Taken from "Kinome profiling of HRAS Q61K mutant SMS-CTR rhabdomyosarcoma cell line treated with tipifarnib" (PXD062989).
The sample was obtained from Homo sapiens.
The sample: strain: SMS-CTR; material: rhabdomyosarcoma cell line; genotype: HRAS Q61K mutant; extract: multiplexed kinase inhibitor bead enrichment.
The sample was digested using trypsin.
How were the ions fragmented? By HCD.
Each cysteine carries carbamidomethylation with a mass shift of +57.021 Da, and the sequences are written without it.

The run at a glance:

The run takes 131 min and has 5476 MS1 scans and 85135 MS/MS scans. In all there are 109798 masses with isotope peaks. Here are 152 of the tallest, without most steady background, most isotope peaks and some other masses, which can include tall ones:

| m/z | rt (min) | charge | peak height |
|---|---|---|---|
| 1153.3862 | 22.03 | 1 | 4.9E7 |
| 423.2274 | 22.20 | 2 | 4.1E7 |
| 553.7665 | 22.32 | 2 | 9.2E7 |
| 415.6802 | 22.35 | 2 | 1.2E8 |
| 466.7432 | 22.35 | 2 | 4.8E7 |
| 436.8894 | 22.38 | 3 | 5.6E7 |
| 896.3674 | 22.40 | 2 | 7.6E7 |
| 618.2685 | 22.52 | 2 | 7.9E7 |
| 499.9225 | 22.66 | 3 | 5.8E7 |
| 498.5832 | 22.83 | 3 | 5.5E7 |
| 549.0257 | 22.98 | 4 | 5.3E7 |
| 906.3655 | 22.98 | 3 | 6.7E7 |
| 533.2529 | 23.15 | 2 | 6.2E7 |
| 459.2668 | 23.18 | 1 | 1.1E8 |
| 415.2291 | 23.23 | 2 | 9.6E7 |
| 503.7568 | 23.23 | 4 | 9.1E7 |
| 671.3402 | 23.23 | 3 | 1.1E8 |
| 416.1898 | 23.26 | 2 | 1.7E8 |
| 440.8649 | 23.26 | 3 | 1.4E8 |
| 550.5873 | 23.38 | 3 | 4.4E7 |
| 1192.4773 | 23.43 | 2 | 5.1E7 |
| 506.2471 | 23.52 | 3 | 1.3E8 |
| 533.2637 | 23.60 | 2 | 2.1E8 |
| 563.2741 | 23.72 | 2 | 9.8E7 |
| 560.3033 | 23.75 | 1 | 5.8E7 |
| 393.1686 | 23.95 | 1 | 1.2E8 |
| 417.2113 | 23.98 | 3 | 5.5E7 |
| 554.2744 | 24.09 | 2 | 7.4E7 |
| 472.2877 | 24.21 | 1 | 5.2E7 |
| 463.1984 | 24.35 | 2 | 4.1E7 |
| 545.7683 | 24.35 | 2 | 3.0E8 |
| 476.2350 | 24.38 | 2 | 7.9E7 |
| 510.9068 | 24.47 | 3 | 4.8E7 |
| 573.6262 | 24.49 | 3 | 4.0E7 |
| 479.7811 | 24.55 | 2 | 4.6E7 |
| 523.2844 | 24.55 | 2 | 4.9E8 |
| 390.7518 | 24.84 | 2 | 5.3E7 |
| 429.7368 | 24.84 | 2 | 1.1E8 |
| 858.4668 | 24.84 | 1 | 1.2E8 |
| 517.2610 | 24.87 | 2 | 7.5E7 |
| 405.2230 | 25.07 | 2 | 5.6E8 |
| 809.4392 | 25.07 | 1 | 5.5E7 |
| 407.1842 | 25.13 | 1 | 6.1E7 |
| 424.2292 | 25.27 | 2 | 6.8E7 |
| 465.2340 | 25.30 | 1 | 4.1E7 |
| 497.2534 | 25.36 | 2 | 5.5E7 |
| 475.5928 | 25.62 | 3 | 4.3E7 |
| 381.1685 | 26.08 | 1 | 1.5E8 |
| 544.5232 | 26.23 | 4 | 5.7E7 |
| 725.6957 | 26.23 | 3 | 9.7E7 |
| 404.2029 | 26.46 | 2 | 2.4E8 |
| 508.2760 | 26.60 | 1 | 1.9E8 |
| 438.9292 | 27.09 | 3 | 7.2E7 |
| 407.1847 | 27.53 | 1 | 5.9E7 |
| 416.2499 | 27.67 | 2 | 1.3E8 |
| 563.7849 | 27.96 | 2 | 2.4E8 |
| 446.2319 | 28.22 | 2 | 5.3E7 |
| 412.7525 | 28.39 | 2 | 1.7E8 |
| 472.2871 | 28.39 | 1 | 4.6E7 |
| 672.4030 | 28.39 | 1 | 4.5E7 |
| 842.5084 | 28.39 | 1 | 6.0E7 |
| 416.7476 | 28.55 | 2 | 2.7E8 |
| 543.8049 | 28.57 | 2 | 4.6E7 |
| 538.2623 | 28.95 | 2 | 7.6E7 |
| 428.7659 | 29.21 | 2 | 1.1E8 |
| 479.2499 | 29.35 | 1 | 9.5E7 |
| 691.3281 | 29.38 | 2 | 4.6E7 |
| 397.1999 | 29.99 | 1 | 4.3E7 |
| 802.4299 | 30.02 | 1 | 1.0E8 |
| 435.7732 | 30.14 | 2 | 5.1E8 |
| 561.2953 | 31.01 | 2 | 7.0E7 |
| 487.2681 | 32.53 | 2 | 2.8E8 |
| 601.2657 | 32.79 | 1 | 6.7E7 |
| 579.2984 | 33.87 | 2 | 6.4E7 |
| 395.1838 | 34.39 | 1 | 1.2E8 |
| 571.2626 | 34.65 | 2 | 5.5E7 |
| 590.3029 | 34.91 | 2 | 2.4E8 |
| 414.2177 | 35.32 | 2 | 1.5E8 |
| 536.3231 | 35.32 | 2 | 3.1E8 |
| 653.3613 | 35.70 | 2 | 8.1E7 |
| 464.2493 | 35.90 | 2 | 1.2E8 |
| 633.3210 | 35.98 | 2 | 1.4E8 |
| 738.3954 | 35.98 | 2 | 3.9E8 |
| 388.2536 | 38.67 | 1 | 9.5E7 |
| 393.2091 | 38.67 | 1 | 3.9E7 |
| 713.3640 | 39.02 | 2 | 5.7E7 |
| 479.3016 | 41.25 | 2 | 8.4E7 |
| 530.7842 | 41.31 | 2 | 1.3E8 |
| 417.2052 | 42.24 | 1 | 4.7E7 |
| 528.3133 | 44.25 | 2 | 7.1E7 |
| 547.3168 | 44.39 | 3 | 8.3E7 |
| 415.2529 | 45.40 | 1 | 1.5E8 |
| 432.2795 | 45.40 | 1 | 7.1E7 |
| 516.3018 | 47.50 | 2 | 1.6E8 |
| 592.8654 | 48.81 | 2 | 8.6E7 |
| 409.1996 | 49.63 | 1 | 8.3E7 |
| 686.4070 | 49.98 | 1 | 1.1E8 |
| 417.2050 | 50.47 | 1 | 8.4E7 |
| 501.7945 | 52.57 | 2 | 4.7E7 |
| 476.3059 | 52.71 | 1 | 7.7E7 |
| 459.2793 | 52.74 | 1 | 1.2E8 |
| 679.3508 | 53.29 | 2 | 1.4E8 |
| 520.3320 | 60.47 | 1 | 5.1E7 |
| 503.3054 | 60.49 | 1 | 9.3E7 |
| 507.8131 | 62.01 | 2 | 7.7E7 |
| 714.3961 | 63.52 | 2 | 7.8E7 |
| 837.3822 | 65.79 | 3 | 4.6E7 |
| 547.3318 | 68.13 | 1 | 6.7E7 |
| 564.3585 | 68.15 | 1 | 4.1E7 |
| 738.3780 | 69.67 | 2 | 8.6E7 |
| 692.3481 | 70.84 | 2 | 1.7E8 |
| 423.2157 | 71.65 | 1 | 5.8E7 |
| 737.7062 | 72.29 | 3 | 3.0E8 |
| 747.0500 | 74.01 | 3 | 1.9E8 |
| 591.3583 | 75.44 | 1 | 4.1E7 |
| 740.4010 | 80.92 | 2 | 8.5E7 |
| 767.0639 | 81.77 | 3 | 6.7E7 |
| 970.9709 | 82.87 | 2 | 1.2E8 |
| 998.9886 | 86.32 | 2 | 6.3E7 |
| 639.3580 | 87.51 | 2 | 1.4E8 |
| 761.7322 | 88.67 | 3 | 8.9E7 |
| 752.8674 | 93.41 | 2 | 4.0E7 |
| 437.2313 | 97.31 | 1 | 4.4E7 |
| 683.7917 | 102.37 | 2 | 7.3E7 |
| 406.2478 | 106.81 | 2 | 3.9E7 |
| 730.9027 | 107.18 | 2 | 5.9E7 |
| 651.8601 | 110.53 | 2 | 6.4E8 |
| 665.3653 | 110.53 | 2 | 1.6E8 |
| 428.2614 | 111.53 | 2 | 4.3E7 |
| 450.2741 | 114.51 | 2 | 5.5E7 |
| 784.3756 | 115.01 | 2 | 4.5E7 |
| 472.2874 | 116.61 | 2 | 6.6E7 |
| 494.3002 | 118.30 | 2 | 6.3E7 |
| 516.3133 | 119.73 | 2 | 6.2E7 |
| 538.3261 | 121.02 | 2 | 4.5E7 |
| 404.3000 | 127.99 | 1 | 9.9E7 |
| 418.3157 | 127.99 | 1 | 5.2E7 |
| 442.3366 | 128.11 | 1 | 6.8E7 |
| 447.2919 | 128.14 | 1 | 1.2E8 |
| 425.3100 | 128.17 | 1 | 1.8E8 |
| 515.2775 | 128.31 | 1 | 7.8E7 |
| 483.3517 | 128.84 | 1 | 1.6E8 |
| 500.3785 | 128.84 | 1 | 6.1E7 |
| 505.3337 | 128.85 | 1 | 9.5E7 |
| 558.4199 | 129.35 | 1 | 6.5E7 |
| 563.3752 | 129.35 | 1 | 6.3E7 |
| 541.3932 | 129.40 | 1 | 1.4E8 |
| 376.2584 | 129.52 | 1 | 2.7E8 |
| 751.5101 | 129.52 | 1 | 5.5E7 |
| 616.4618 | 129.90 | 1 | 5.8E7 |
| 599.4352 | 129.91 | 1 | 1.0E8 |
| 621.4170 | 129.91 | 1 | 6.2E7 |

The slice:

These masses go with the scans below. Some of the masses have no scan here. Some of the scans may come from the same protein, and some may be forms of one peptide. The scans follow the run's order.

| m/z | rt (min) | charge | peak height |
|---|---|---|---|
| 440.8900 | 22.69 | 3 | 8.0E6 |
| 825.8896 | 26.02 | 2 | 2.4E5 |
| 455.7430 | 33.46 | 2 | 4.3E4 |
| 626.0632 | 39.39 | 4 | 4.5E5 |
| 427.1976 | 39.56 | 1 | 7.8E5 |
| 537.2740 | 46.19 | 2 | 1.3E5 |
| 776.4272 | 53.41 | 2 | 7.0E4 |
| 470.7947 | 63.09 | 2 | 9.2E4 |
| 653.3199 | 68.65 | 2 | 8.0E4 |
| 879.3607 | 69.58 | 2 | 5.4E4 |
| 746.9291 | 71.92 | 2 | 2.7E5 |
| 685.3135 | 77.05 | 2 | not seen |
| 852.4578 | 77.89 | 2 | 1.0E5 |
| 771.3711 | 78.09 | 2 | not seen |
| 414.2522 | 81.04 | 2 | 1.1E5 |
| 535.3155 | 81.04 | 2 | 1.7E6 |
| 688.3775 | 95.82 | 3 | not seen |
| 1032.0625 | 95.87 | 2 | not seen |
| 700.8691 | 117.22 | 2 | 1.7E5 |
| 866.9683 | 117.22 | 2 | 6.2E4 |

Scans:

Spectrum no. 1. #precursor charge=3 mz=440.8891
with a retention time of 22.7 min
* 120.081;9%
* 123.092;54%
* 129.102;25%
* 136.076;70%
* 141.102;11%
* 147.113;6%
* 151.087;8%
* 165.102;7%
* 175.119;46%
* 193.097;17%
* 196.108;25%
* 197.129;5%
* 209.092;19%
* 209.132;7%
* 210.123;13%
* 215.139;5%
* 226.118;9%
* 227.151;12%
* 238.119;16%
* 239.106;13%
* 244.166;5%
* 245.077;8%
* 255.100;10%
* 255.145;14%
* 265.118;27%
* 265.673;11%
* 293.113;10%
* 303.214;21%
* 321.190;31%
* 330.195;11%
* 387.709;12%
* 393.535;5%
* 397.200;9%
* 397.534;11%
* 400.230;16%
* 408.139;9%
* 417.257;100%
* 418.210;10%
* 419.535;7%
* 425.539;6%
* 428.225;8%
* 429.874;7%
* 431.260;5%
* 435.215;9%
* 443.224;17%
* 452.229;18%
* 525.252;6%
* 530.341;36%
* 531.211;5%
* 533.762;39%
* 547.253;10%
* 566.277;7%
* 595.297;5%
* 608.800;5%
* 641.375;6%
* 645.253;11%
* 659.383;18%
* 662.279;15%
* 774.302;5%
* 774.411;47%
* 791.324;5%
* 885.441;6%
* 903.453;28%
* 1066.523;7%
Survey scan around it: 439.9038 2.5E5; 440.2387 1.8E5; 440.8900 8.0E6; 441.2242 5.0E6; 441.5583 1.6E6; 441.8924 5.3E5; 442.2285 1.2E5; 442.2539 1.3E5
Candidate: YELTGLPEQDR, 0.60
Protein: a variant or close relative of Tyrosine-protein kinase ABL2 (ABL2, P42684), if the peptide is right
Ion assignments: 136.076 -> immonium Y | 175.119 -> y1 | 265.118 -> a2 | 293.113 -> b2 | 418.210 -> y3 | 435.215 -> prec-17^3+ | 547.253 -> y4 | 774.411 -> b7 | 885.441 -> b8-18 | 903.453 -> b8

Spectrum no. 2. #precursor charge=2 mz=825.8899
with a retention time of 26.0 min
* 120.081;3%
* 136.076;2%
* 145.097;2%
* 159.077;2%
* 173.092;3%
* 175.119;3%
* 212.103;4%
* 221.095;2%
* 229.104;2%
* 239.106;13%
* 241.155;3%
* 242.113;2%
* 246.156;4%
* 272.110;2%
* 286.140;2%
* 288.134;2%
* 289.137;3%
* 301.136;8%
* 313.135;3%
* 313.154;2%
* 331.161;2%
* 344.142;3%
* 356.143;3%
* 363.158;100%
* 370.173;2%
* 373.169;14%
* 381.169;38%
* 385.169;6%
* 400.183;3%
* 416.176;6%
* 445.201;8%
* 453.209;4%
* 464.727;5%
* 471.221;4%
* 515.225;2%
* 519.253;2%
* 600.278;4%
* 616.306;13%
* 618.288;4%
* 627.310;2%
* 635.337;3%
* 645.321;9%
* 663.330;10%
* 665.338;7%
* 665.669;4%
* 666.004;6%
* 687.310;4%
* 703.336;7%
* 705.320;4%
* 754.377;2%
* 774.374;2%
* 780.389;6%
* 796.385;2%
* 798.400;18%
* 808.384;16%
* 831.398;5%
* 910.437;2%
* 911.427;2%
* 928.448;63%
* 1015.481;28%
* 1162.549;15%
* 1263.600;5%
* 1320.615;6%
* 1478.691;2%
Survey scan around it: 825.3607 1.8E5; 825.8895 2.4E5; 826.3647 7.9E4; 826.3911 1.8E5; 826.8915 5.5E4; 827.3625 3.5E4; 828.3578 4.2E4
Candidate: ATGTGTFSPGASPGSEAR, 0.99
Protein: Serine/threonine-protein kinase N1 (PKN1, Q16512)
Ion assignments: 120.081 -> immonium F | 145.097 -> a2 | 173.092 -> b2 | 175.119 -> y1 | 212.103 -> b3-18 | 242.113 -> int. SPG | 246.156 -> y2 | 313.154 -> b4-18 | 331.161 -> b4 | 370.173 -> b5-18 | 445.201 -> y4-17 | 464.727 -> y10^2+ | 471.221 -> b6-18 | 519.253 -> y5 | 616.306 -> y6 | 618.288 -> b7-18 | 703.336 -> y7 | 705.320 -> b8-18 | 774.374 -> y8 | 831.398 -> y9 | 910.437 -> y10-18 | 911.427 -> y10-17 | 928.448 -> y10 | 1015.481 -> y11 | 1162.549 -> y12 | 1263.600 -> y13 | 1320.615 -> y14 | 1478.691 -> y16

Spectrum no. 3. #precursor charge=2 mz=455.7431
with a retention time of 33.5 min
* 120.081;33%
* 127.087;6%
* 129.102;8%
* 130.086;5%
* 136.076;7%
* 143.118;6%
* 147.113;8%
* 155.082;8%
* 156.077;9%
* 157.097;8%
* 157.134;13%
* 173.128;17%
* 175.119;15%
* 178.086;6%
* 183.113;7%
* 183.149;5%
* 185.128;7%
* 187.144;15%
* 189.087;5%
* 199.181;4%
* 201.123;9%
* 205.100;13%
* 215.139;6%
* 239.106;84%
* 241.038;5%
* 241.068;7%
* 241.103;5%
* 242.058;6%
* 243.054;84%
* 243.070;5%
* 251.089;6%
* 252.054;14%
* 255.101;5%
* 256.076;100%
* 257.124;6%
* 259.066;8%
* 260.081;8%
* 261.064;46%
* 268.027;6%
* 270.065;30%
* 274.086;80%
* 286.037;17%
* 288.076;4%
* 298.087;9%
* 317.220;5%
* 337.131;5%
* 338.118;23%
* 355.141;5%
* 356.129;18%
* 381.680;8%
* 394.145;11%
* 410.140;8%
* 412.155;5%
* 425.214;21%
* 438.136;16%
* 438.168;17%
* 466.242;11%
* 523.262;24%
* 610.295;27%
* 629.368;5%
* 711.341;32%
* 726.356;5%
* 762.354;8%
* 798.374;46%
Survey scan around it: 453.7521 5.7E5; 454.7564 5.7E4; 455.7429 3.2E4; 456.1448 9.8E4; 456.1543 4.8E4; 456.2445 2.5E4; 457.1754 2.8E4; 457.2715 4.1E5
Candidate: LAGPFPATH, 0.50
Protein: Serine/threonine-protein kinase N1 (PKN1, Q16512), if the peptide is right
Ion assignments: 120.081 -> immonium F | 156.077 -> y1 | 157.134 -> a2 | 185.128 -> b2 | 257.124 -> y2 | 425.214 -> y4 | 726.356 -> y7

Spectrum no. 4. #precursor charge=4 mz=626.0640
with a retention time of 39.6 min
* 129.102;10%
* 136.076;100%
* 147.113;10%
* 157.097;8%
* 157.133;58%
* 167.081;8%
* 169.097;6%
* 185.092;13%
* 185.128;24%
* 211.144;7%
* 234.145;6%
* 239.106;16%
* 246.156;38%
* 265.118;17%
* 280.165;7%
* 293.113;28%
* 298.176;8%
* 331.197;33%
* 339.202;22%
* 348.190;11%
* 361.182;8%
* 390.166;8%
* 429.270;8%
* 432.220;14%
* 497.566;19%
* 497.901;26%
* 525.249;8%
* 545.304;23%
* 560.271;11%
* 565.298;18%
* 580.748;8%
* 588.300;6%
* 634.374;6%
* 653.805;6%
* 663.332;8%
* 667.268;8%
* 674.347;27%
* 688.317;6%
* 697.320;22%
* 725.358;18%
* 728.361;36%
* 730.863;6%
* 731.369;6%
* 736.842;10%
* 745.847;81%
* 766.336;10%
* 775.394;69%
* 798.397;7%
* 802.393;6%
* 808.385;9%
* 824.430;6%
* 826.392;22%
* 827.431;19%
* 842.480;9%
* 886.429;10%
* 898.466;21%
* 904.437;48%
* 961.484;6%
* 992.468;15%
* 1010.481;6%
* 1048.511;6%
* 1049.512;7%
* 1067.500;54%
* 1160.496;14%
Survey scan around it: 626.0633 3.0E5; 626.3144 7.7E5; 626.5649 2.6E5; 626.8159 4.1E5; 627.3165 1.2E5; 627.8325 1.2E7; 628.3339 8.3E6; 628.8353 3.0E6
Candidate: PLQPEYVALPSEESHVHQEPSK, 0.99
Protein: Serine/threonine-protein kinase D3 (PRKD3, O94806)
Ion assignments: 129.102 -> y1-18 | 136.076 -> immonium Y | 147.113 -> y1 | 157.097 -> y3-18^2+ | 157.133 -> int. AL-28 | 167.081 -> int. PS-18 | 185.092 -> int. PS | 185.128 -> int. AL | 211.144 -> b2 | 234.145 -> y2 | 265.118 -> int. EY-28 | 280.165 -> int. LPS-18 | 293.113 -> int. EY | 298.176 -> int. LPS | 331.197 -> y3 | 339.202 -> b3 | 390.166 -> int. PEY | 497.566 -> y13^3+ | 497.901 -> y13^3+ 13C | 560.271 -> int. PEYVA | 565.298 -> b5 | 588.300 -> y5 | 653.805 -> y11^2+ | 667.268 -> int. PSEESH | 688.317 -> y12-18^2+ | 697.320 -> y12^2+ | 725.358 -> y6 | 728.361 -> b6 | 736.842 -> y13-18^2+ | 745.847 -> y13^2+ | 802.393 -> y14^2+ | 824.430 -> y7 | 827.431 -> b7 | 898.466 -> b8 | 961.484 -> y8 | 1048.511 -> y9 | 1049.512 -> y9 13C

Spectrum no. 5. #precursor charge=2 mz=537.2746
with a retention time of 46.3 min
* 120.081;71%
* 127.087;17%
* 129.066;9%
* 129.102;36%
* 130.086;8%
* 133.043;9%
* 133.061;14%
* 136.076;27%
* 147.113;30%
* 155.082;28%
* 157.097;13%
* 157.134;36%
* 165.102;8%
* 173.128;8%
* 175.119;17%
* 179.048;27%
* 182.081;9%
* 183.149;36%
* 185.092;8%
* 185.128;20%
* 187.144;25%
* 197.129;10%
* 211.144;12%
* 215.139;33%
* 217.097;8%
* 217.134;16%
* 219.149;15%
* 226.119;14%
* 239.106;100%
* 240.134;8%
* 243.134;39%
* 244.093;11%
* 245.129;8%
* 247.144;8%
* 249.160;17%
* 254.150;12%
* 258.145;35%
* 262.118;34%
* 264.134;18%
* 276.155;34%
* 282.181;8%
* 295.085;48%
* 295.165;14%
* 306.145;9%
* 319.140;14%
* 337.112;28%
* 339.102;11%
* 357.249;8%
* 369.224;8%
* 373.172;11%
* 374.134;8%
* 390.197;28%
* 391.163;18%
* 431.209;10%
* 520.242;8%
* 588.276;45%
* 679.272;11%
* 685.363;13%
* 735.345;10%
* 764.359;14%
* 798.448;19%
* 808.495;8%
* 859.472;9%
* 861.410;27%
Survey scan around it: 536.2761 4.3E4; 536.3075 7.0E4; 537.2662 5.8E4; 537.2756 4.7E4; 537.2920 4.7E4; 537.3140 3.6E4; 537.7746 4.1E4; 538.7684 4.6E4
Candidate: LAGPFPATHY, 0.75
Protein: Serine/threonine-protein kinase N1 (PKN1, Q16512), if the peptide is right
Ion assignments: 120.081 -> immonium F | 136.076 -> immonium Y | 157.134 -> a2 | 182.081 -> y1 | 185.128 -> b2 | 319.140 -> y2 | 588.276 -> y5 | 735.345 -> y6

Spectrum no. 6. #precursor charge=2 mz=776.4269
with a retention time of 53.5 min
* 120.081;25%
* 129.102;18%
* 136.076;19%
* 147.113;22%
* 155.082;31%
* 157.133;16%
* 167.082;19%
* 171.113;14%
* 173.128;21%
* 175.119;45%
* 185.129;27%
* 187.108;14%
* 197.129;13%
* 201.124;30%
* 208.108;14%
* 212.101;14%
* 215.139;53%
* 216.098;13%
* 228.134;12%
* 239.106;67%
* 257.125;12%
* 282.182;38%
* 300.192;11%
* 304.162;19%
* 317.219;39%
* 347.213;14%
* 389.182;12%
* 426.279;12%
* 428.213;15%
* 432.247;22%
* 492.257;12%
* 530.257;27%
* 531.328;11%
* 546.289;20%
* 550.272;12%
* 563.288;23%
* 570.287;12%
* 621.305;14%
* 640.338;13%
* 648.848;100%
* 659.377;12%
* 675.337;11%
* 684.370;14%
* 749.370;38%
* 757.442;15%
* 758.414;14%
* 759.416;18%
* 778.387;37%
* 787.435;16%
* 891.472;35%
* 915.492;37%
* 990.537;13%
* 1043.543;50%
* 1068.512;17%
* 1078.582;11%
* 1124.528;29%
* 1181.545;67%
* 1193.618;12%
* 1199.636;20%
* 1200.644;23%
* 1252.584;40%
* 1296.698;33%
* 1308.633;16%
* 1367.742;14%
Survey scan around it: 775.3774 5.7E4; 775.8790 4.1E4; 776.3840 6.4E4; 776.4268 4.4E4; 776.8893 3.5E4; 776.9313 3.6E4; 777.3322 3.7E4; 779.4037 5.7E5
Candidate: LAAPGVQQQLELER, 0.99
Protein: Serine/threonine-protein kinase N1 (PKN1, Q16512)
Ion assignments: 157.133 -> a2 | 175.119 -> y1 | 185.129 -> b2 | 304.162 -> y2 | 546.289 -> y4 | 563.288 -> y9-17^2+ | 640.338 -> y11-17^2+ | 648.848 -> y11^2+ | 659.377 -> y5 | 684.370 -> y12^2+ | 787.435 -> y6 | 915.492 -> y7 | 1043.543 -> y8 | 1199.636 -> y10 | 1200.644 -> y10 13C | 1296.698 -> y11 | 1367.742 -> y12

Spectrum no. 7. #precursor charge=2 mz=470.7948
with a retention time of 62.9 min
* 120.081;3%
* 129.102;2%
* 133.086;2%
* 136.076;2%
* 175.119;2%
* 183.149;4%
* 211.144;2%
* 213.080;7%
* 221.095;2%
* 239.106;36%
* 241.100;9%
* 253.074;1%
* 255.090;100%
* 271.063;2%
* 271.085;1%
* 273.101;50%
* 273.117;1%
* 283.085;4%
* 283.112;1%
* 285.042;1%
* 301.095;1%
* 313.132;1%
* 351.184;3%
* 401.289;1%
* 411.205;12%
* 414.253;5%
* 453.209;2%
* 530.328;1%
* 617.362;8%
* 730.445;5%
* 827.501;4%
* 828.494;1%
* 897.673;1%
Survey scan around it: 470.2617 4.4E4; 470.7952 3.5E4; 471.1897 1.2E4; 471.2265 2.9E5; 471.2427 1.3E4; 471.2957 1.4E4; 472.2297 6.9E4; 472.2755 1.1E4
Candidate: IPLSEILR, 0.90
Protein: Serine/threonine-protein kinase D3 (PRKD3, O94806)
Ion assignments: 175.119 -> y1 | 183.149 -> a2 | 211.144 -> b2 | 401.289 -> y3 | 414.253 -> y7^2+ | 530.328 -> y4 | 617.362 -> y5 | 730.445 -> y6 | 827.501 -> y7

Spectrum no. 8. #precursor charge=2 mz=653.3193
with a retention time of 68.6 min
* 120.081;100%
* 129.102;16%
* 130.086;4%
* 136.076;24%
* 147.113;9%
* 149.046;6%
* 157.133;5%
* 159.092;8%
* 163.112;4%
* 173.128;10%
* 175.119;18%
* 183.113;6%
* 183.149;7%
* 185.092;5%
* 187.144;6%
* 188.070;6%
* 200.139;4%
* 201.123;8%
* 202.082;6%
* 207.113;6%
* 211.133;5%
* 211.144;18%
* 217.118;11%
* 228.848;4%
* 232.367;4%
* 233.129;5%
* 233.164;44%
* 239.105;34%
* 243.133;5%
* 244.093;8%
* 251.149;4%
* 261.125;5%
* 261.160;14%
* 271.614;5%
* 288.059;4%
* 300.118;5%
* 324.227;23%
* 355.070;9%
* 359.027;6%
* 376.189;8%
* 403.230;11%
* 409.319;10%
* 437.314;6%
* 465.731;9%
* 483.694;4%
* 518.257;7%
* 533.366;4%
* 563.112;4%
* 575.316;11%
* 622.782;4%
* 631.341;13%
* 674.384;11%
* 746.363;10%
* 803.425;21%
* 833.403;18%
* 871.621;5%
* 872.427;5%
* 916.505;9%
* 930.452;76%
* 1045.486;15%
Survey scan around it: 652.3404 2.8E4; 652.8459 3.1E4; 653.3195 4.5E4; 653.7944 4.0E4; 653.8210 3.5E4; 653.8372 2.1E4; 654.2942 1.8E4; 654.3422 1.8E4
Candidate: FLDPSDLDVER, 0.99
Protein: Serine/threonine-protein kinase D3 (PRKD3, O94806)
Ion assignments: 120.081 -> immonium F | 175.119 -> y1 | 185.092 -> int. PS | 233.164 -> a2 | 261.160 -> b2 | 300.118 -> int. DPS | 376.189 -> b3 | 403.230 -> y3 | 465.731 -> y8^2+ | 518.257 -> y4 | 631.341 -> y5 | 746.363 -> y6 | 833.403 -> y7 | 930.452 -> y8 | 1045.486 -> y9

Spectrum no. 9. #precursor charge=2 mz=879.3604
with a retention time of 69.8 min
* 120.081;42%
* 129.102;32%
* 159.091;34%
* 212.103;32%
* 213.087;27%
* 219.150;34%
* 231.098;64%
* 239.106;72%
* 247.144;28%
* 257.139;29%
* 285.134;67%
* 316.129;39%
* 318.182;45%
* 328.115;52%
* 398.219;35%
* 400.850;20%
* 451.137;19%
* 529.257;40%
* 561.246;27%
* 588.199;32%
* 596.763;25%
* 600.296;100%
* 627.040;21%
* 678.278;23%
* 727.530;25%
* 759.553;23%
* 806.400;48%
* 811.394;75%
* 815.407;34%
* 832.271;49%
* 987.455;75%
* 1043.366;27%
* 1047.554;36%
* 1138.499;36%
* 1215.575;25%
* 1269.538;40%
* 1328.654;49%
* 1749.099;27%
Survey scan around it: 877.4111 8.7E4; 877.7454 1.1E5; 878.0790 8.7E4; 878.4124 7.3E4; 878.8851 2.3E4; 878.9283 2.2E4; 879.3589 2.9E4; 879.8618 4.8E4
Candidate: HFIMAPNPDDMEEDP, 0.99
Protein: Serine/threonine-protein kinase D3 (PRKD3, O94806)
Ion assignments: 120.081 -> immonium F | 212.103 -> int. PN | 213.087 -> y2-18 | 231.098 -> y2 | 257.139 -> a2 | 285.134 -> b2 | 328.115 -> int. PDD | 398.219 -> b3 | 529.257 -> b4 | 588.199 -> int. PDDME | 600.296 -> b5 | 811.394 -> b7 | 832.271 -> y7-18 | 1043.366 -> y9-18 | 1138.499 -> b10 | 1269.538 -> b11

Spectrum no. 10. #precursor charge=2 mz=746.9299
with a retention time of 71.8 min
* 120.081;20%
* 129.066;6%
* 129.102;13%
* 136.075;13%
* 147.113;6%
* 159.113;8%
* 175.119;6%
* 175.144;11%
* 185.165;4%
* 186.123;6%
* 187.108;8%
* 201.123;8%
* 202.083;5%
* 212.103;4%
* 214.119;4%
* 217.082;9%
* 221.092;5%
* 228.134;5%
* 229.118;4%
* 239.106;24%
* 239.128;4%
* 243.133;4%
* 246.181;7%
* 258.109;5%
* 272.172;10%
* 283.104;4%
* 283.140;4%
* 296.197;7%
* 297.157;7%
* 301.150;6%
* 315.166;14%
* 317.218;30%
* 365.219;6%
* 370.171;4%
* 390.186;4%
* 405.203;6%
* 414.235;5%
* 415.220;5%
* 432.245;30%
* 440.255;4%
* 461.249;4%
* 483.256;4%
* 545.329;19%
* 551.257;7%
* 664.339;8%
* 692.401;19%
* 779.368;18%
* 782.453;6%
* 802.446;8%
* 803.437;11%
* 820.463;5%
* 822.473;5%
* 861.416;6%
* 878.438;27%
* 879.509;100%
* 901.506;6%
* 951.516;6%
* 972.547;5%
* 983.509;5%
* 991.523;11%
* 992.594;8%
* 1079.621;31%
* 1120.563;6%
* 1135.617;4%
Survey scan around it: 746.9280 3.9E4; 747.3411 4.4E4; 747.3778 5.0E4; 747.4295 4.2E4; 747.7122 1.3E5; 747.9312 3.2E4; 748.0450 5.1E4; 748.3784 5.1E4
Candidate: LSNVSLPGPGLSVPR, 0.99
Protein: Serine/threonine-protein kinase D3 (PRKD3, O94806)
Ion assignments: 175.119 -> y1 | 201.123 -> b2 | 212.103 -> int. GPG | 272.172 -> y2 | 283.140 -> int. SNV-18 | 297.157 -> b3-18 | 301.150 -> int. SNV | 315.166 -> b3 | 365.219 -> int. LPGP | 414.235 -> b4 | 440.255 -> y9^2+ | 483.256 -> b5-18 | 782.453 -> y8 | 879.509 -> y9 | 992.594 -> y10 | 1079.621 -> y11

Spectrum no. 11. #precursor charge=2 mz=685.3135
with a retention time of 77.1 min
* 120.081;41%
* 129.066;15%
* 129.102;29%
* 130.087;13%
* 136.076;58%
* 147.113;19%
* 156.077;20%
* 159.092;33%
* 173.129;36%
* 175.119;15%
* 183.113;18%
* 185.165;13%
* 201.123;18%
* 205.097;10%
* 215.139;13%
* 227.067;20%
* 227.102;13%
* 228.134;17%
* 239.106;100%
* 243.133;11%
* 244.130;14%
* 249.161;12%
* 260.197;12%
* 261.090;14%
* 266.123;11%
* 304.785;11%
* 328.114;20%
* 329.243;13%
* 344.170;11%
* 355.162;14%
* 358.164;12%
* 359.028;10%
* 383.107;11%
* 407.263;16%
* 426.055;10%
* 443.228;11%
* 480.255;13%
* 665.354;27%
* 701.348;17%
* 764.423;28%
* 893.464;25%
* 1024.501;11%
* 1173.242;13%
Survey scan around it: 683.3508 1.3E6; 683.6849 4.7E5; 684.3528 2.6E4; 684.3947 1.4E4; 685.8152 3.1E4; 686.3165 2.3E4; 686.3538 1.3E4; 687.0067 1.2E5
Candidate: EDTMEVEEFLK, 0.99
Protein: Tyrosine-protein kinase ABL2 (ABL2, P42684) (or a close relative)
Ion assignments: 120.081 -> immonium F | 129.102 -> y1-18 | 130.087 -> y1-17 | 147.113 -> y1 | 227.067 -> b2-18 | 260.197 -> y2 | 328.114 -> b3-18 | 358.164 -> int. EVE | 407.263 -> y3 | 665.354 -> y5 | 764.423 -> y6 | 893.464 -> y7 | 1024.501 -> y8

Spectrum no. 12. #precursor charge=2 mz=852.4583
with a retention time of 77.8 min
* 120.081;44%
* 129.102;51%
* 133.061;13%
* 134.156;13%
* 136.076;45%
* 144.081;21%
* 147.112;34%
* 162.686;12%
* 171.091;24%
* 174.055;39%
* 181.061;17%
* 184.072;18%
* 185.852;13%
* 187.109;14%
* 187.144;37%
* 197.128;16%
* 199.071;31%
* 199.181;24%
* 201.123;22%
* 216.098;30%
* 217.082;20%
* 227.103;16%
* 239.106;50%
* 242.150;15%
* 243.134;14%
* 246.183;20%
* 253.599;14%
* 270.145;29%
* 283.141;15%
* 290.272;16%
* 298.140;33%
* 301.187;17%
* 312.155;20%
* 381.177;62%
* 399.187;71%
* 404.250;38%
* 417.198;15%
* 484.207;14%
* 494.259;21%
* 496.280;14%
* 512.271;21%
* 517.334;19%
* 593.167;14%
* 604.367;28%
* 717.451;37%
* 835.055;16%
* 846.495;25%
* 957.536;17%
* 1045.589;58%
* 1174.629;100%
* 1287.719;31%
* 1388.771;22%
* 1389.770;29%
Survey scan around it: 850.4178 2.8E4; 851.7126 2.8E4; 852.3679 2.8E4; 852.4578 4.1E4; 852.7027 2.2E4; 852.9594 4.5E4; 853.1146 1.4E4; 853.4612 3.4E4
Candidate: ESVTIEAQELSLSAVK, 0.99
Protein: Serine/threonine-protein kinase D3 (PRKD3, O94806)
Ion assignments: 129.102 -> y1-18 | 147.112 -> y1 | 187.109 -> int. SV | 199.071 -> b2-18 | 201.123 -> int. VT | 217.082 -> b2 | 243.134 -> int. IE | 246.183 -> y2 | 298.140 -> b3-18 | 399.187 -> b4-18 | 404.250 -> y4 | 417.198 -> b4 | 512.271 -> b5-18 | 517.334 -> y5 | 604.367 -> y6 | 717.451 -> y7 | 846.495 -> y8 | 957.536 -> y9-17 | 1045.589 -> y10 | 1174.629 -> y11 | 1287.719 -> y12 | 1388.771 -> y13 | 1389.770 -> y13 13C

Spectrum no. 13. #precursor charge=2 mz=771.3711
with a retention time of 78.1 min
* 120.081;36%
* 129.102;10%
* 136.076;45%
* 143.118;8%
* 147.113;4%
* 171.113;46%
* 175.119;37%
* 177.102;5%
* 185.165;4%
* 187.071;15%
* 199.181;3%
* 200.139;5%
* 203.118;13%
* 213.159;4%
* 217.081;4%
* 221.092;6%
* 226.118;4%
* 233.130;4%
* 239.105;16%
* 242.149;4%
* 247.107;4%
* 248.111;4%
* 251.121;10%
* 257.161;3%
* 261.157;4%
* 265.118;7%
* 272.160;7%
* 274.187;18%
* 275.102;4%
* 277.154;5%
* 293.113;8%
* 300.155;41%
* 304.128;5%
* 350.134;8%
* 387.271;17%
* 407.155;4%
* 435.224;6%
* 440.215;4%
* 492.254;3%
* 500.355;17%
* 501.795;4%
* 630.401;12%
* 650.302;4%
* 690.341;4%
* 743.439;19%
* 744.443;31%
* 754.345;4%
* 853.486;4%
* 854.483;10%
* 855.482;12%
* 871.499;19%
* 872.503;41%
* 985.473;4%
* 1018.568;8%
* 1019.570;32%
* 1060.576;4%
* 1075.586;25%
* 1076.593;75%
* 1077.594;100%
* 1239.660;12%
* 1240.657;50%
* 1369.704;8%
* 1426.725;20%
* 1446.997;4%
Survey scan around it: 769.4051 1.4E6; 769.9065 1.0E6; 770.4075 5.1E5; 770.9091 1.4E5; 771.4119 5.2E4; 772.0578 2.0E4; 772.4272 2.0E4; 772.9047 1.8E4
Candidate: unidentified

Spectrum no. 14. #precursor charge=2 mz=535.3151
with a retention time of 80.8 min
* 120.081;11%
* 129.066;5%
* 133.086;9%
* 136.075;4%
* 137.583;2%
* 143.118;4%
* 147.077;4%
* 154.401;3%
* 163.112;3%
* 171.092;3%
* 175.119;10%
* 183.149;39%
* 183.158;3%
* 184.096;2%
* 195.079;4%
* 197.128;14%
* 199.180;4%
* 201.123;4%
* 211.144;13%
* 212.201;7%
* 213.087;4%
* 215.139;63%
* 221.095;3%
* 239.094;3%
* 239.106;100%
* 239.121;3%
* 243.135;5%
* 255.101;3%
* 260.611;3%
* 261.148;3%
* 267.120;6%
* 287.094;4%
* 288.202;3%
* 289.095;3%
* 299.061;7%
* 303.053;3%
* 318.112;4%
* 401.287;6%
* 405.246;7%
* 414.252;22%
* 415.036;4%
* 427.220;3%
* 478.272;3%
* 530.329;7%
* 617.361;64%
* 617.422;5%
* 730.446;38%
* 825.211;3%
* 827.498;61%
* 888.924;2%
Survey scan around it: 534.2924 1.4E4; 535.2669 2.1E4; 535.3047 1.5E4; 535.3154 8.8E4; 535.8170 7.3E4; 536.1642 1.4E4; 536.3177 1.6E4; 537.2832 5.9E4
Against scan 7, this peptide measures about 129.04 Da heavier. The peaks in common include that scan's y1, y3, y4, y5, y6, y7 and y7^2+.
Candidate: EIPLSEILR, 0.99
Protein: Serine/threonine-protein kinase D3 (PRKD3, O94806)
Ion assignments: 175.119 -> y1 | 183.149 -> int. IP-28 | 201.123 -> int. LS | 211.144 -> int. IP | 215.139 -> a2 | 243.135 -> b2 | 288.202 -> y2 | 401.287 -> y3 | 405.246 -> y7-18^2+ | 414.252 -> y7^2+ | 427.220 -> int. PLSE | 530.329 -> y4 | 617.361 -> y5 | 730.446 -> y6 | 827.498 -> y7

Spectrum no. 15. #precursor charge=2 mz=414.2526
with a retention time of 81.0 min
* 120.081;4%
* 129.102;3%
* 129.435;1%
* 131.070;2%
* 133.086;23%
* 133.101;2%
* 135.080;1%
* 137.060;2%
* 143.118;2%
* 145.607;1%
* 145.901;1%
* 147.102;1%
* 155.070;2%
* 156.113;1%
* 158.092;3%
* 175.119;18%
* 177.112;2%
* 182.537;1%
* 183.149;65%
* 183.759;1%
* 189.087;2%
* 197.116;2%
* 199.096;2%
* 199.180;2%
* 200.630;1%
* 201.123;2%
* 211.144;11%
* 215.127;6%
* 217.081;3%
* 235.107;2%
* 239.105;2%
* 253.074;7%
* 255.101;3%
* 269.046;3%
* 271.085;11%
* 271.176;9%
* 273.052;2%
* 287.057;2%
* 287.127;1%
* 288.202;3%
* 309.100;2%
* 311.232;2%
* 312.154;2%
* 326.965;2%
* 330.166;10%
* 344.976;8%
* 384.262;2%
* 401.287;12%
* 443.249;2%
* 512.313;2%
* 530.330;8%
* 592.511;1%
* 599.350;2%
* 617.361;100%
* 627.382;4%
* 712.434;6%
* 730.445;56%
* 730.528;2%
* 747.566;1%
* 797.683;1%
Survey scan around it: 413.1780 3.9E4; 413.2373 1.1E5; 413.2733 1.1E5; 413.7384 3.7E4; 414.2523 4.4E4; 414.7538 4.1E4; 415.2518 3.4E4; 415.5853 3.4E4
Compared with scan 7, this peptide measures about 113.08 Da lighter. Recurring here: that scan's y1, y3, y4, y5 and y6.
Candidate: PLSEILR, 0.99
Protein: Serine/threonine-protein kinase D3 (PRKD3, O94806)
Ion assignments: 158.092 -> y1-17 | 175.119 -> y1 | 183.149 -> a2 | 189.087 -> int. SE-28 | 201.123 -> int. LS | 211.144 -> b2 | 217.081 -> int. SE | 271.176 -> y2-17 | 288.202 -> y2 | 312.154 -> int. LSE-18 | 330.166 -> int. LSE | 384.262 -> y3-17 | 401.287 -> y3 | 443.249 -> int. LSEI | 512.313 -> y4-18 | 530.330 -> y4 | 599.350 -> y5-18 | 617.361 -> y5 | 712.434 -> y6-18 | 730.445 -> y6

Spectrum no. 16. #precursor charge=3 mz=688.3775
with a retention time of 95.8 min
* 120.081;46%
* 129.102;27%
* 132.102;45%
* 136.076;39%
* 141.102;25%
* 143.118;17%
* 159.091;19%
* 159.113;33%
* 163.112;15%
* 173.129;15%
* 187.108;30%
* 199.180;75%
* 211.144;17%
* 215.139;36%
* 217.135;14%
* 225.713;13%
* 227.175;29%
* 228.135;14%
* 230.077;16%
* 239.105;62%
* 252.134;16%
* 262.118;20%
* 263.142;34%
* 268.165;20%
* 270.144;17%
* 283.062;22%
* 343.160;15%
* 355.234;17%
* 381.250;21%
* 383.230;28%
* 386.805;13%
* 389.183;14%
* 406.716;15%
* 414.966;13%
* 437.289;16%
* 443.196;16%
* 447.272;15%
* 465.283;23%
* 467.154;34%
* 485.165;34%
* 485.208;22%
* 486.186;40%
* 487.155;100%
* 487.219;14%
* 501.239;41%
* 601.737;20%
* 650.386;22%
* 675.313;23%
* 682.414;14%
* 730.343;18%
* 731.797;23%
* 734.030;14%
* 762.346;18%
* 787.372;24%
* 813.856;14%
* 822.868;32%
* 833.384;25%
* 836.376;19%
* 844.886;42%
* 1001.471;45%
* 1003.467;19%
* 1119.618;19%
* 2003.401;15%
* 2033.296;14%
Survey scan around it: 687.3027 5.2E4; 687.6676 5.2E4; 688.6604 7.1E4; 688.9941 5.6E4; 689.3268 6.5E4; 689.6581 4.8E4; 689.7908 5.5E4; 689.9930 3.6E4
Candidate: SVLPTAIPAVLPAASPCSSPK, 0.90
Protein: Serine/threonine-protein kinase D3 (PRKD3, O94806)
Ion assignments: 129.102 -> y1-18 | 159.113 -> a2 | 187.108 -> b2 | 501.239 -> y10^2+ | 675.313 -> y6 | 682.414 -> b7 | 762.346 -> y7 | 833.384 -> y8 | 1001.471 -> y10

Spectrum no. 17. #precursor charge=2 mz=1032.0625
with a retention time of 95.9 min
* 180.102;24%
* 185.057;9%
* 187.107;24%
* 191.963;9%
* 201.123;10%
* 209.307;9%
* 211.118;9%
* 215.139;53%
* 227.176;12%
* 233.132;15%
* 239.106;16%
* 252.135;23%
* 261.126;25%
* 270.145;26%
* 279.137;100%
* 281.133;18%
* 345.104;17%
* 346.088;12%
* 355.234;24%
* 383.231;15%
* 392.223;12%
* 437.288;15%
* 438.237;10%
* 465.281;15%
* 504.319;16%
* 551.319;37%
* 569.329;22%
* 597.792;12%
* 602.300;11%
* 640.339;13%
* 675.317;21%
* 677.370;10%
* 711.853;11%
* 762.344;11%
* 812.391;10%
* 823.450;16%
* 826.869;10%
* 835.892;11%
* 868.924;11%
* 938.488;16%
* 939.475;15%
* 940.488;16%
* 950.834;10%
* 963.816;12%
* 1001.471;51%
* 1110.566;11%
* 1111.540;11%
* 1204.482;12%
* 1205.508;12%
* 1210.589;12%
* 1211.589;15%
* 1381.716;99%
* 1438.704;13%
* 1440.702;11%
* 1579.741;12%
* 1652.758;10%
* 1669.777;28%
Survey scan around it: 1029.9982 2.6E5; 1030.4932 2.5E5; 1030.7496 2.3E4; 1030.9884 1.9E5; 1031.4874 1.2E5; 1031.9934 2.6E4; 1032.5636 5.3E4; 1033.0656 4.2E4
The same neutral mass as scan 16, at another charge and at about the same time. Recurring here: scan 16's b2, y6, y7 and y10.
Candidate: SVLPTAIPAVLPAASPCSSPK, 0.90
Protein: Serine/threonine-protein kinase D3 (PRKD3, O94806)
Ion assignments: 187.107 -> b2 | 252.135 -> int. PTA-18 | 270.145 -> int. PTA | 383.231 -> int. LPTA | 551.319 -> b6-18 | 569.329 -> b6 | 675.317 -> y6 | 762.344 -> y7 | 1001.471 -> y10 | 1381.716 -> y14

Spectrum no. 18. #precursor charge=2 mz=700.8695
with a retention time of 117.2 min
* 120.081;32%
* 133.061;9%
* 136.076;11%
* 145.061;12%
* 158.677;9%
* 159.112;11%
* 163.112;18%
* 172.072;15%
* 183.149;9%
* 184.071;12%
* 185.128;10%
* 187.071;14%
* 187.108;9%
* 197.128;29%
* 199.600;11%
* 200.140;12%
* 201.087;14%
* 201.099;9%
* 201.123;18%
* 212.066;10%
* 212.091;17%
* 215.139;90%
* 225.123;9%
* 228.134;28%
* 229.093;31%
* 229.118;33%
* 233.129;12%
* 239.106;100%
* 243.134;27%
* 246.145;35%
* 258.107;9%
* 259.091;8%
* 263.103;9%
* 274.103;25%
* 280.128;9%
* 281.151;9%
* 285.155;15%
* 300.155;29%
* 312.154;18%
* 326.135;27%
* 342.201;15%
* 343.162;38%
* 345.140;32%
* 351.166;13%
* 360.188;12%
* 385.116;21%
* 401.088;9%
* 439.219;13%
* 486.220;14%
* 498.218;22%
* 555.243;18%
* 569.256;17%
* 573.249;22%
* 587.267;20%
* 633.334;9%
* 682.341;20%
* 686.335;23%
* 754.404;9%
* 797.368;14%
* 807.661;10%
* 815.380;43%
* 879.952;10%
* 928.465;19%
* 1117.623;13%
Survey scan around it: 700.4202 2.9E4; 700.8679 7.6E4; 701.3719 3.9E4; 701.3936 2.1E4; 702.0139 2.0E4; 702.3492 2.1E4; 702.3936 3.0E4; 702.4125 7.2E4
Candidate: EISGEAIDLINNL, 0.99
Protein: Serine/threonine-protein kinase D3 (PRKD3, O94806)
Ion assignments: 215.139 -> a2 | 225.123 -> b2-18 | 228.134 -> y2-18 | 229.118 -> y2-17 | 243.134 -> b2 | 246.145 -> y2 | 258.107 -> int. GEA | 274.103 -> int. SGE | 300.155 -> int. AID | 312.154 -> b3-18 | 342.201 -> int. IDL | 343.162 -> y3-17 | 345.140 -> int. SGEA | 360.188 -> y3 | 498.218 -> b5-18 | 569.256 -> b6-18 | 587.267 -> b6 | 682.341 -> b7-18 | 797.368 -> b8-18 | 815.380 -> b8 | 928.465 -> b9

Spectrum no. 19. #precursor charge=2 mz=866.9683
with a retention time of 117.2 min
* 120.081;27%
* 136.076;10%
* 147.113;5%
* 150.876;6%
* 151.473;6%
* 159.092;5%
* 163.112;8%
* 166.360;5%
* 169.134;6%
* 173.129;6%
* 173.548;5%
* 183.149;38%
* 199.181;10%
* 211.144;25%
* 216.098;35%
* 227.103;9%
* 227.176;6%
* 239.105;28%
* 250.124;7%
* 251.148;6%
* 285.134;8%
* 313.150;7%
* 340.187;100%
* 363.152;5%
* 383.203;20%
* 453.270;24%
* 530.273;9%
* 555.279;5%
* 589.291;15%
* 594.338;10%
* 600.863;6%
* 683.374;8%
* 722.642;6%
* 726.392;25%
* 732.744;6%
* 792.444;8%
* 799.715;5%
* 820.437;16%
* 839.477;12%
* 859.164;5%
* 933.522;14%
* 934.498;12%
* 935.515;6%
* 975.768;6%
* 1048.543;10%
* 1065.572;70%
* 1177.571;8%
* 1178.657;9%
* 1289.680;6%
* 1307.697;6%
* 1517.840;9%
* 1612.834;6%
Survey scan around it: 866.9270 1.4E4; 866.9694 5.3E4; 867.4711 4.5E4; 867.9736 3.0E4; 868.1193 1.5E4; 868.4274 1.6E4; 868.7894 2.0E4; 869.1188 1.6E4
Candidate: SQPIEIPELPVFHLN, 0.99
Protein: Mitogen-activated protein kinase kinase kinase 5 (MAP3K5, Q99683)
Ion assignments: 120.081 -> immonium F | 216.098 -> b2 | 313.150 -> b3 | 340.187 -> int. PIE | 383.203 -> y3 | 453.270 -> int. PIEI | 530.273 -> y4 | 555.279 -> b5 | 594.338 -> int. PVFHL | 683.374 -> int. PELPVF | 726.392 -> y6 | 839.477 -> y7 | 1048.543 -> y9-17 | 1065.572 -> y9 | 1178.657 -> y10 | 1289.680 -> y11-18 | 1307.697 -> y11 | 1517.840 -> y13

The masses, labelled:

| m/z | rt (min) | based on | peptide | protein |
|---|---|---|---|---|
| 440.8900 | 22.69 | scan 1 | YELTGLPEQDR (uncertain) | a variant or close relative of ABL2, if the peptide is right |
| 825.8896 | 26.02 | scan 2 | ATGTGTFSPGASPGSEAR | PKN1 |
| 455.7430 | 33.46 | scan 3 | LAGPFPATH (uncertain) | PKN1, if the peptide is right |
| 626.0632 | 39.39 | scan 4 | PLQPEYVALPSEESHVHQEPSK | PRKD3 |
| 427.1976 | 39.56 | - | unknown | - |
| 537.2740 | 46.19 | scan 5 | LAGPFPATHY (uncertain) | PKN1, if the peptide is right |
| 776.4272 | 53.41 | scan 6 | LAAPGVQQQLELER | PKN1 |
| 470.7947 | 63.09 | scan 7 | IPLSEILR | PRKD3 |
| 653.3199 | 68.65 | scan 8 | FLDPSDLDVER | PRKD3 |
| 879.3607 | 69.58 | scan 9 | HFIMAPNPDDMEEDP | PRKD3 |
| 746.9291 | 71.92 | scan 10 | LSNVSLPGPGLSVPR | PRKD3 |
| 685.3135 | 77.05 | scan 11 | EDTMEVEEFLK | ABL2 (or a close relative) |
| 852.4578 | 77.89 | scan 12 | ESVTIEAQELSLSAVK | PRKD3 |
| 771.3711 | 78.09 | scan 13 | unknown | - |
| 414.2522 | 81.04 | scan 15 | PLSEILR | PRKD3 |
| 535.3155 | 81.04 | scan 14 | EIPLSEILR | PRKD3 |
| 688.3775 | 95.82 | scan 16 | SVLPTAIPAVLPAASPCSSPK | PRKD3 |
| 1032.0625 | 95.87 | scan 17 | SVLPTAIPAVLPAASPCSSPK | PRKD3 |
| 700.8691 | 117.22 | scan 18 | EISGEAIDLINNL | PRKD3 |
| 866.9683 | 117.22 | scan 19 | SQPIEIPELPVFHLN | MAP3K5 |

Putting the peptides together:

- Scans 2 and 6: 2 peptides of Serine/threonine-protein kinase N1 (PKN1, Q16512). These scans cover residues 26-39 and 526-543 of its 942 residues. Scans 3 and 5 may belong here too.
- Scans 4, 7, 8, 9, 10, 12, 14, 15, 16, 17 and 18: 10 peptides of Serine/threonine-protein kinase D3 (PRKD3, O94806). These scans cover residues 13-33, 71-86, 212-248, 372-382, 459-467, 800-812 and 876-890 of its 890 residues.